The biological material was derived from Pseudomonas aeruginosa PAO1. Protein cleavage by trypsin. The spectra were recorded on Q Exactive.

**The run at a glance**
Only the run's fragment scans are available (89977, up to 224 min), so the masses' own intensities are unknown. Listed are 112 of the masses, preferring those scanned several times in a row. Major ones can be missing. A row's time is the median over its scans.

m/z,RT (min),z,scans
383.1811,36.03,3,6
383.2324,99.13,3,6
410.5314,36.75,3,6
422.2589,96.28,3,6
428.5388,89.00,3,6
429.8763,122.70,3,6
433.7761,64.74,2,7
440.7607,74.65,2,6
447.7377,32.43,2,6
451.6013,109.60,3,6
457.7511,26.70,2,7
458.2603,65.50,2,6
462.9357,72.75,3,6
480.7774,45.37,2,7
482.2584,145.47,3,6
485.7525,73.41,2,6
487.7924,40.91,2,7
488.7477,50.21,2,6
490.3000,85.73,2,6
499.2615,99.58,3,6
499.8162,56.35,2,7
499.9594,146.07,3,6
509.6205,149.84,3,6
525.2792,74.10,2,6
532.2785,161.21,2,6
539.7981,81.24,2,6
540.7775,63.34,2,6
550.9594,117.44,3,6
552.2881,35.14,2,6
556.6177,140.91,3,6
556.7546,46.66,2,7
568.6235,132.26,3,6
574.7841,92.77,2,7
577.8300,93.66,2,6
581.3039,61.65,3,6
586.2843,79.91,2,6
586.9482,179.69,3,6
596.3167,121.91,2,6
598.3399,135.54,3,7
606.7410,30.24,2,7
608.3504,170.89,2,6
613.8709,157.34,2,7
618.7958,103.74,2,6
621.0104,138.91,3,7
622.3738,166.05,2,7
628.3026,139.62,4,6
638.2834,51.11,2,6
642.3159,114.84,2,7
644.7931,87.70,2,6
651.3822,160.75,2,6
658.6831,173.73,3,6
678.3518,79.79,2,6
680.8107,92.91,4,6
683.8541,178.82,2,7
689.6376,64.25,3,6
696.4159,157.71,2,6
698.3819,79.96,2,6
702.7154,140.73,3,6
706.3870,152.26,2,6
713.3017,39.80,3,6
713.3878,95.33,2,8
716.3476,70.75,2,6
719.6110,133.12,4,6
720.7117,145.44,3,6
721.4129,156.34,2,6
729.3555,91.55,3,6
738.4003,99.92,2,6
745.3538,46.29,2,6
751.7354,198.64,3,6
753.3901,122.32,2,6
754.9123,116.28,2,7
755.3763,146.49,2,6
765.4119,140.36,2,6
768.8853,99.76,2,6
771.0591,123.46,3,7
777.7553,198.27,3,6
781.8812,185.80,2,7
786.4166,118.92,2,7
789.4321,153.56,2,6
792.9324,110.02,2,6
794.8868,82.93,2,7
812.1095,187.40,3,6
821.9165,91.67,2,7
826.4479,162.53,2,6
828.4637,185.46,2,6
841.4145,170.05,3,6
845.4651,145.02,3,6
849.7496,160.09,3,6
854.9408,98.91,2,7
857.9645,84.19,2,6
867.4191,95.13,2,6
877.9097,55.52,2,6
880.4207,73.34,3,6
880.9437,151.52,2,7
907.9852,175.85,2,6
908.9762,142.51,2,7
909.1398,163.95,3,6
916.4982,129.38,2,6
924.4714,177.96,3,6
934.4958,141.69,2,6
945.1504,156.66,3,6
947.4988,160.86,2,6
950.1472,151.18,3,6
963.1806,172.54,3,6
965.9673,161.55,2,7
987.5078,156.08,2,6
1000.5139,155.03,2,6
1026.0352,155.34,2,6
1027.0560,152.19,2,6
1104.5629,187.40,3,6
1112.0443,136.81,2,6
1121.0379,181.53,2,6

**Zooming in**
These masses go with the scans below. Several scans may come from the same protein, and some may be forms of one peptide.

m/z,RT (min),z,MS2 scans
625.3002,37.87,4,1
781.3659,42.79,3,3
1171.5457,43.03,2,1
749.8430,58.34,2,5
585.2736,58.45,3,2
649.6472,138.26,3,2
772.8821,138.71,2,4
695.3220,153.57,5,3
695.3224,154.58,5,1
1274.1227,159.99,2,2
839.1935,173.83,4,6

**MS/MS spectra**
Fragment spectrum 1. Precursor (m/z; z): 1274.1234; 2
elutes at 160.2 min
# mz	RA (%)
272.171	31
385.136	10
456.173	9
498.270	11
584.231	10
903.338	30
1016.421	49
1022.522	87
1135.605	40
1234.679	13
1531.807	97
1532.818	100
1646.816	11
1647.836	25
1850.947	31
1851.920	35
Peptide: IPDGDAQGFDPEAVLPEVAQPEPR - fairly high
Interpreted peaks:
272.171,y2+
498.270,y4+
1022.522,y9+
1135.605,y10+
1234.679,y11+
1531.807,y14+
1646.816,y15+
1850.947,y17+
1016.421,b10+
385.136,internal-PDGD
456.173,internal-PDGDA
584.231,internal-PDGDAQ
1532.818,y14+ iso1

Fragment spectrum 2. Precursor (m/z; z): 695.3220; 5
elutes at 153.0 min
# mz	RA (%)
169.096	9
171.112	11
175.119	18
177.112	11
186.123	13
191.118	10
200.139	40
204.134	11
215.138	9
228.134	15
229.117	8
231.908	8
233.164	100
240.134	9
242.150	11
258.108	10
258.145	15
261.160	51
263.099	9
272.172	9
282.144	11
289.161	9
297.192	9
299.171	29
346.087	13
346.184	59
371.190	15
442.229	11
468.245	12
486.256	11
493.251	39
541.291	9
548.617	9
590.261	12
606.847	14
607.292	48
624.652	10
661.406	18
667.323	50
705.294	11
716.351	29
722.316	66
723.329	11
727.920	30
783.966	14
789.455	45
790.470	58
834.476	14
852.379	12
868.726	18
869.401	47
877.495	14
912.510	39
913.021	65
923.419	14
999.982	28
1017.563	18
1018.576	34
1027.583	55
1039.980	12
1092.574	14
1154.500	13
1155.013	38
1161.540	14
Peptide: PAKPNRPPEVDGNRDPEEFLDDDFDNFGNR - fairly high
Interpreted peaks:
175.119,y1+
289.161,y2+
346.184,y3+
493.251,y4+
607.292,y5+
722.316,y6+
869.401,y7+
169.096,b2+
297.192,b3+
548.617,b15+++
999.982,b18++
868.726,b23+++
590.261,y5-NH3+
705.294,y6-NH3+
346.087,internal-DDD

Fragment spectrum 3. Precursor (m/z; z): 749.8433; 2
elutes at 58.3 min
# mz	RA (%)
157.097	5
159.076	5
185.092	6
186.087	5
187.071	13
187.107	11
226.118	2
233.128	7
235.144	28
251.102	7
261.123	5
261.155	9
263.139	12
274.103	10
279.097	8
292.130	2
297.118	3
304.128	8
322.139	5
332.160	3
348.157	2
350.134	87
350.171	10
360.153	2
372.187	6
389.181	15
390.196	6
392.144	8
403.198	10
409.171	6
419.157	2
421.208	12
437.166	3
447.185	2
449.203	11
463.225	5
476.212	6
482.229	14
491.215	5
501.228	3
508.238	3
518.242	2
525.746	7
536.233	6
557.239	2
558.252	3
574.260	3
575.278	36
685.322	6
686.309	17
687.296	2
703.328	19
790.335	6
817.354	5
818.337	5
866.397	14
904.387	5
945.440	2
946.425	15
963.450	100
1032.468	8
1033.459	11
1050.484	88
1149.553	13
Peptide: ADYVSPYQGQENK - high
Interpreted peaks:
261.155,y2+
390.196,y3+
575.278,y5+
703.328,y6+
866.397,y7+
963.450,y8+
482.229,y8++
1050.484,y9+
525.746,y9++
1149.553,y10+
187.071,b2+
350.134,b3+
449.203,b4+
536.233,b5+
372.187,y3-H2O+
501.228,y4-NH3+
558.252,y5-NH3+
685.322,y6-H2O+
686.309,y6-NH3+
945.440,y8-H2O+
946.425,y8-NH3+
1032.468,y9-H2O+
1033.459,y9-NH3+
159.076,a2+
322.139,a3+
421.208,a4+
508.238,a5+
157.097,internal-SP-CO
185.092,internal-SP
186.087,internal-QG
187.107,internal-VS
233.128,internal-PY-CO
235.144,internal-YV-CO
251.102,internal-DY-CO
261.123,internal-PY
263.139,internal-YV
279.097,internal-DY
292.130,internal-YQ
332.160,internal-YVS-H2O
348.157,internal-SPY
350.171,internal-YVS
389.181,internal-PYQ
476.212,internal-SPYQ
574.260,internal-PYQGQ

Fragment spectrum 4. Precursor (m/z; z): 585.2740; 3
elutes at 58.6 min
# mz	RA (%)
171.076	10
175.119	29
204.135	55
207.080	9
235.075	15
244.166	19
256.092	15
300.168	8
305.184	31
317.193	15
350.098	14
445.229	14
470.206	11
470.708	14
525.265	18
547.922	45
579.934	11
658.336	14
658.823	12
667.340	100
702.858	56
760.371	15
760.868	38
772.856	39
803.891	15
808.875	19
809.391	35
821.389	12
Peptide: M(+15.99)SDAPLREPSEYGTGK - fairly high
Interpreted peaks:
204.135,y2+
305.184,y3+
525.265,y5+
667.340,y12++
702.858,y13++
760.371,y14++
803.891,y15++
235.075,b2+
350.098,b3+
658.336,y12-H2O++
658.823,y12-NH3++
171.076,b2-CH4SO+
207.080,a2+

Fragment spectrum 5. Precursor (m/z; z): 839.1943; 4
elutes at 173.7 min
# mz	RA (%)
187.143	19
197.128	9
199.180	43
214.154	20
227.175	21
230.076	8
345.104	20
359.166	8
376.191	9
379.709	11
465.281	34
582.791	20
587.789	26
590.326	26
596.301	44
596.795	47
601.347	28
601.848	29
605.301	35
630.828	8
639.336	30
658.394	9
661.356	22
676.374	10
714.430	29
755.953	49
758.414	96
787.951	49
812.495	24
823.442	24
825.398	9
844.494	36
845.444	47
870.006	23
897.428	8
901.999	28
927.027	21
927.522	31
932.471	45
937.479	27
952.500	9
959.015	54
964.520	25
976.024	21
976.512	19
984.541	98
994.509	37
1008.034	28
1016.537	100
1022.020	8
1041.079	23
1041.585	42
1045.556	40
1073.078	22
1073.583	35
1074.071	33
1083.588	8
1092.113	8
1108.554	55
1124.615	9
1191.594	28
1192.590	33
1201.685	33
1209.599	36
Peptide: no reliable match

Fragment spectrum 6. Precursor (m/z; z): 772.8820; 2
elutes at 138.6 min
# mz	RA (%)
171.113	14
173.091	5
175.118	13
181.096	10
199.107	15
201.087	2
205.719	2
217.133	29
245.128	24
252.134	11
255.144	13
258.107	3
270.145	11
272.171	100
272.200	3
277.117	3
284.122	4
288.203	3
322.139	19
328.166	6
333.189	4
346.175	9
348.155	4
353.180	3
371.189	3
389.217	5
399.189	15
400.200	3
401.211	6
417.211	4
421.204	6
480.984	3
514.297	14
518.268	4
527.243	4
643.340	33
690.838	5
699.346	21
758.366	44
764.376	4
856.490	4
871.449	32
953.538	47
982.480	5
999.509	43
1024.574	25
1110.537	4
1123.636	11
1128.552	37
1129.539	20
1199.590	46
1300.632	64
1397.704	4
Peptide: FPTAEQLDELEPR - high
Interpreted peaks:
175.118,y1+
272.171,y2+
401.211,y3+
514.297,y4+
643.340,y5+
758.366,y6+
871.449,y7+
999.509,y8+
1128.552,y9+
1199.590,y10+
1300.632,y11+
699.346,y12++
245.128,b2+
346.175,b3+
417.211,b4+
255.144,y2-NH3+
982.480,y8-NH3+
1110.537,y9-H2O+
690.838,y12-NH3++
328.166,b3-H2O+
217.133,a2+
389.217,a4+
171.113,internal-PT-CO
173.091,internal-TA
181.096,internal-PT-H2O
199.107,internal-PT
201.087,internal-AE
252.134,internal-PTA-H2O
258.107,internal-EQ
270.145,internal-PTA
353.180,internal-EQL-H2O
371.189,internal-EQL
399.189,internal-PTAE
527.243,internal-PTAEQ

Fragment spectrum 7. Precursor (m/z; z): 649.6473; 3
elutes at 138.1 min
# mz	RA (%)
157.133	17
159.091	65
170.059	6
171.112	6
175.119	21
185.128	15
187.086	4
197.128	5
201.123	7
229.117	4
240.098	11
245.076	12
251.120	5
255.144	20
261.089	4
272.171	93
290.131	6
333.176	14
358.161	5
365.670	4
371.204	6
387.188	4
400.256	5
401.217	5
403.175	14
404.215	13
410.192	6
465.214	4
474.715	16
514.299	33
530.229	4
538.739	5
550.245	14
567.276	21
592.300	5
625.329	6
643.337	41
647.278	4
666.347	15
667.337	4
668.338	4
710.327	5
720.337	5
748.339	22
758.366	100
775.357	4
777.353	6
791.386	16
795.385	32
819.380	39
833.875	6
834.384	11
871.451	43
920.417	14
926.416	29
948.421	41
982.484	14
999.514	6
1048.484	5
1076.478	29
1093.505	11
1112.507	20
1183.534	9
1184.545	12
Relative to scan 6, this peptide measures about 402.17 Da heavier. The peaks in common include scan 6's y1+, y2+, y3+, y4+, y5+, y6+, y7+ and y8+. Moved by the same mass: scan 6's b3+ to 748.339 (b6+ here), b4+ to 819.380 (b7+ here).
Peptide: MDRFPTAEQLDELEPR - high
Interpreted peaks:
175.119,y1+
272.171,y2+
401.217,y3+
514.299,y4+
643.337,y5+
758.366,y6+
871.451,y7+
999.514,y8+
403.175,b3+
550.245,b4+
748.339,b6+
819.380,b7+
410.192,b7++
948.421,b8+
474.715,b8++
1076.478,b9+
538.739,b9++
255.144,y2-NH3+
625.329,y5-H2O+
982.484,y8-NH3+
365.670,b6-H2O++
530.229,b9-NH3++
791.386,a7+
1048.484,a9+
201.123,internal-LD-CO
229.117,internal-LD
245.076,internal-DE
358.161,internal-LDE

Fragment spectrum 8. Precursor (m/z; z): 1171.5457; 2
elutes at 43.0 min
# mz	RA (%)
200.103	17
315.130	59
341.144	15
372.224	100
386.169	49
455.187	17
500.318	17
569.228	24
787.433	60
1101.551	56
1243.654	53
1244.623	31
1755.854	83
Peptide: DAQASNPDSNVAAAQDGTEKPAGK - fairly high
Interpreted peaks:
372.224,y4+
500.318,y5+
787.433,y8+
1101.551,y11+
1755.854,y18+
315.130,b3+
386.169,b4+
455.187,b5-H2O+
569.228,b6-H2O+
200.103,internal-AQ

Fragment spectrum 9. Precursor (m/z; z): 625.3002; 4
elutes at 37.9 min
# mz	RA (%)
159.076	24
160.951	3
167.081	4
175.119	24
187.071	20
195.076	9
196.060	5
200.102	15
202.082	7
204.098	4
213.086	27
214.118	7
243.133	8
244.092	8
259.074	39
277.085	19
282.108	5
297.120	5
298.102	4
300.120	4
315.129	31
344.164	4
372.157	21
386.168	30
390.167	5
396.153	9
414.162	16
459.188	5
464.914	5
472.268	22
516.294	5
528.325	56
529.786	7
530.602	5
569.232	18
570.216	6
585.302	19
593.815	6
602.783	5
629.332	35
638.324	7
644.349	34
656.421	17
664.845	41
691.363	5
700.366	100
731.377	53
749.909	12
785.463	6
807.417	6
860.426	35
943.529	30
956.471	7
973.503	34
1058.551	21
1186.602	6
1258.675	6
Against scan 8, the neutral mass is about 156.09 Da heavier. Recurring here: scan 8's b3+ and b4+. Shifted by that mass: that scan's y4+ to 528.325 (y5+ here), y5+ to 656.421 (y6+ here), y8+ to 943.529 (y9+ here).
Peptide: DAQASNPDSNVAAAQDGTEKPAGKR - high
Interpreted peaks:
175.119,y1+
528.325,y5+
656.421,y6+
785.463,y7+
943.529,y9+
472.268,y9++
1058.551,y10+
529.786,y10++
1186.602,y11+
593.815,y11++
629.332,y12++
664.845,y13++
700.366,y14++
749.909,y15++
956.471,y19++
187.071,b2+
315.129,b3+
386.168,b4+
585.302,y11-NH3++
691.363,y14-H2O++
297.120,b3-H2O+
298.102,b3-NH3+
569.232,b6-H2O+
570.216,b6-NH3+
159.076,a2+
200.102,internal-AQ
202.082,internal-SN
213.086,internal-PD
214.118,internal-NV
244.092,internal-QD
282.108,internal-PDS-H2O
300.120,internal-PDS
414.162,internal-SNPD
Apparently also in the isolation window: EM(+15.99)LESGAQNVR, charge 2, m/z 625.29; its peaks: b2+ 277.085, b3+ 390.167, y6+ 644.349, y7+ 731.377, y8+ 860.426, y9+ 973.503

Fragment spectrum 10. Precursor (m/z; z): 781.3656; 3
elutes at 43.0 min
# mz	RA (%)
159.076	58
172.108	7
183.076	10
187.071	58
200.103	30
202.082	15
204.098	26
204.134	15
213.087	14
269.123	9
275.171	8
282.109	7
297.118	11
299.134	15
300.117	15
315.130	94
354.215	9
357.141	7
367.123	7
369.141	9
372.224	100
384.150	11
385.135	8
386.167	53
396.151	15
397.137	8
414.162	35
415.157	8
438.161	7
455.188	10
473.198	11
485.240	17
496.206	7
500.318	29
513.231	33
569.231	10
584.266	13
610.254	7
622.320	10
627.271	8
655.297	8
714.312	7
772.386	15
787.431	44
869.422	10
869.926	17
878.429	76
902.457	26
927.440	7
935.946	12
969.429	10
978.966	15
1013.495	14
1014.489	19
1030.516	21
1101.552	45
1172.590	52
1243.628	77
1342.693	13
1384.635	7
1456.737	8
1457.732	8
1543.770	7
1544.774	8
Same neutral mass as scan 8, at another charge and at about the same time. Recurring here: scan 8's b3+, b4+, y4+, y5+, y8+ and y11+.
Peptide: DAQASNPDSNVAAAQDGTEKPAGK - high
Interpreted peaks:
204.134,y2+
275.171,y3+
372.224,y4+
500.318,y5+
787.431,y8+
902.457,y9+
1030.516,y10+
1101.552,y11+
1172.590,y12+
1243.628,y13+
622.320,y13++
1342.693,y14+
1456.737,y15+
1543.770,y16+
772.386,y16++
878.429,y18++
978.966,y20++
1014.489,y21++
187.071,b2+
315.130,b3+
386.167,b4+
473.198,b5+
354.215,y4-H2O+
1013.495,y10-NH3+
869.422,y18-H2O++
297.118,b3-H2O+
369.141,b4-NH3+
455.188,b5-H2O+
569.231,b6-H2O+
159.076,a2+
172.108,internal-AQ-CO
200.103,internal-AQ
202.082,internal-SN
213.087,internal-PD
282.109,internal-PDS-H2O
299.134,internal-SNP
300.117,internal-PDS
414.162,internal-SNPD
513.231,internal-PDSNV
584.266,internal-PDSNVA
869.926,y18-H2O++ iso1
1457.732,y15+ iso1
1544.774,y16+ iso1

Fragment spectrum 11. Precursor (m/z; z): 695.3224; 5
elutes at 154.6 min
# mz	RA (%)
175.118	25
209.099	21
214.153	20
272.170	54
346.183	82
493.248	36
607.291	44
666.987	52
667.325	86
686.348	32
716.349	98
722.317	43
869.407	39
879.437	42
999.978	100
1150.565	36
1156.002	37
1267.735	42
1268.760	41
Same precursor as scan 2, but 2 min later. The peaks in common include scan 2's b18++, y1+, y3+, y4+, y5+ and y6+.
Peptide: PAKPNRPPEVDGNRDPEEFLDDDFDNFGNR - low
Interpreted peaks:
175.118,y1+
346.183,y3+
493.248,y4+
607.291,y5+
722.317,y6+
999.978,b18++
666.987,b18+++
667.325,b18+++ iso1

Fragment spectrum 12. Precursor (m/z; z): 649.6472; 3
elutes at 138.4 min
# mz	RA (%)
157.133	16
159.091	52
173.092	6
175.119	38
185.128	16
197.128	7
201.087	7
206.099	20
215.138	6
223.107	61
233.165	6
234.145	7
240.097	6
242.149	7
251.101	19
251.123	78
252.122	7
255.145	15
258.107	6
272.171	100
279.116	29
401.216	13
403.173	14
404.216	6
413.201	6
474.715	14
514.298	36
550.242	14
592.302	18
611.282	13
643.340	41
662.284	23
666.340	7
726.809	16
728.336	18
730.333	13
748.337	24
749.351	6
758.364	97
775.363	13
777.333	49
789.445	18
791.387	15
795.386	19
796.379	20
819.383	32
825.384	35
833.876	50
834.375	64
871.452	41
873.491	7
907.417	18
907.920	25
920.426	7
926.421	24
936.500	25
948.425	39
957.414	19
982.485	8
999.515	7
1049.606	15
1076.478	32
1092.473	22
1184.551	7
The same precursor as scan 7 and at about the same time. Recurring here: that scan's y1+, y2+, y3+, y4+, y5+, y6+, y7+ and y8+.
Peptide: MDRFPTAEQLDELEPR - high
Interpreted peaks:
175.119,y1+
272.171,y2+
401.216,y3+
514.298,y4+
643.340,y5+
758.364,y6+
871.452,y7+
999.515,y8+
403.173,b3+
550.242,b4+
748.337,b6+
819.383,b7+
948.425,b8+
474.715,b8++
1076.478,b9+
255.145,y2-NH3+
982.485,y8-NH3+
730.333,b6-H2O+
791.387,a7+
920.426,a8+

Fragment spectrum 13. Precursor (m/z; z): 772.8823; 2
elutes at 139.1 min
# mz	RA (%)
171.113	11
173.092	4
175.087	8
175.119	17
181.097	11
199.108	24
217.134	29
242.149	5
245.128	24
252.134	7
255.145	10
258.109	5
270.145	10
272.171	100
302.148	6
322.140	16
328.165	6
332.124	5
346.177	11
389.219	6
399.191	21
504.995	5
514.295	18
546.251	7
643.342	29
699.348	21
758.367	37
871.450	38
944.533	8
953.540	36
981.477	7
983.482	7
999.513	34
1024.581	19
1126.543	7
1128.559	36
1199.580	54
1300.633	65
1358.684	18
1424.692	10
The same precursor as scan 6. Shared peaks include that scan's y5+, y6+, y7+, y8+, y9+, y10+, y11+ and y12++.
Peptide: FPTAEQLDELEPR - high
Interpreted peaks:
175.119,y1+
272.171,y2+
514.295,y4+
643.342,y5+
758.367,y6+
871.450,y7+
999.513,y8+
1128.559,y9+
1199.580,y10+
1300.633,y11+
699.348,y12++
245.128,b2+
346.177,b3+
546.251,b5+
255.145,y2-NH3+
328.165,b3-H2O+
1126.543,b10-H2O+
217.134,a2+
171.113,internal-PT-CO
173.092,internal-TA
181.097,internal-PT-H2O
199.108,internal-PT
242.149,internal-QL
252.134,internal-PTA-H2O
258.109,internal-EQ
270.145,internal-PTA

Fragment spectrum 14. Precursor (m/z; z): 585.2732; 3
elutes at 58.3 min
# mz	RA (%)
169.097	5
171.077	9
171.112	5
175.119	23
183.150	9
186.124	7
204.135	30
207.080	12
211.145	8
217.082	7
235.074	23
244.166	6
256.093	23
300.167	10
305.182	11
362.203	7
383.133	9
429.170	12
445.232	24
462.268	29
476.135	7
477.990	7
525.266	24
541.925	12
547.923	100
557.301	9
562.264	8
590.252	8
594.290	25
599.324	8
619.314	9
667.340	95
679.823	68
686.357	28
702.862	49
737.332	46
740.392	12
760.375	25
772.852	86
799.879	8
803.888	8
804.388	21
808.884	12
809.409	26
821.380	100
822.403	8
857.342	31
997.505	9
Same precursor as scan 4 and at about the same time. Shared peaks include scan 4's b2+, y2+, y3+, y5+, y12++, y13++, y14++ and y15++.
Peptide: M(+15.99)SDAPLREPSEYGTGK - high
Interpreted peaks:
204.135,y2+
305.182,y3+
362.203,y4+
525.266,y5+
667.340,y12++
702.862,y13++
760.375,y14++
803.888,y15++
235.074,b2+
186.124,y2-H2O+
171.077,b2-CH4SO+
207.080,a2+

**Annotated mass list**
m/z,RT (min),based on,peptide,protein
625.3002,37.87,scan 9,DAQASNPDSNVAAAQDGTEKPAGKR,rhlE
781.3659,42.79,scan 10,DAQASNPDSNVAAAQDGTEKPAGK,rhlE
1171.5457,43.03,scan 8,DAQASNPDSNVAAAQDGTEKPAGK,rhlE
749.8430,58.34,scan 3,ADYVSPYQGQENK,rhlE
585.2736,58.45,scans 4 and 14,M(+15.99)SDAPLREPSEYGTGK,rhlE
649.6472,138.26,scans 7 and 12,MDRFPTAEQLDELEPR,rhlE
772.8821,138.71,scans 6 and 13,FPTAEQLDELEPR,rhlE
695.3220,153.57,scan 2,PAKPNRPPEVDGNRDPEEFLDDDFDNFGNR,rhlE
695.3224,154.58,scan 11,PAKPNRPPEVDGNRDPEEFLDDDFDNFGNR (uncertain),"rhlE, if the peptide is right"
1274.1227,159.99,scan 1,IPDGDAQGFDPEAVLPEVAQPEPR,rhlE
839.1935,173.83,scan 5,unlabelled,-

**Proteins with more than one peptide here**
- Scans 1, 2, 3, 4, 6, 7, 8, 9, 10, 12, 13 and 14: 8 peptides of ATP-dependent RNA helicase RhlE (rhlE, Q9I689). These scans cover residues 372-395, 418-442, 469-511, 579-594 and 611-626 of its 639 residues. Scan 11 may belong here too.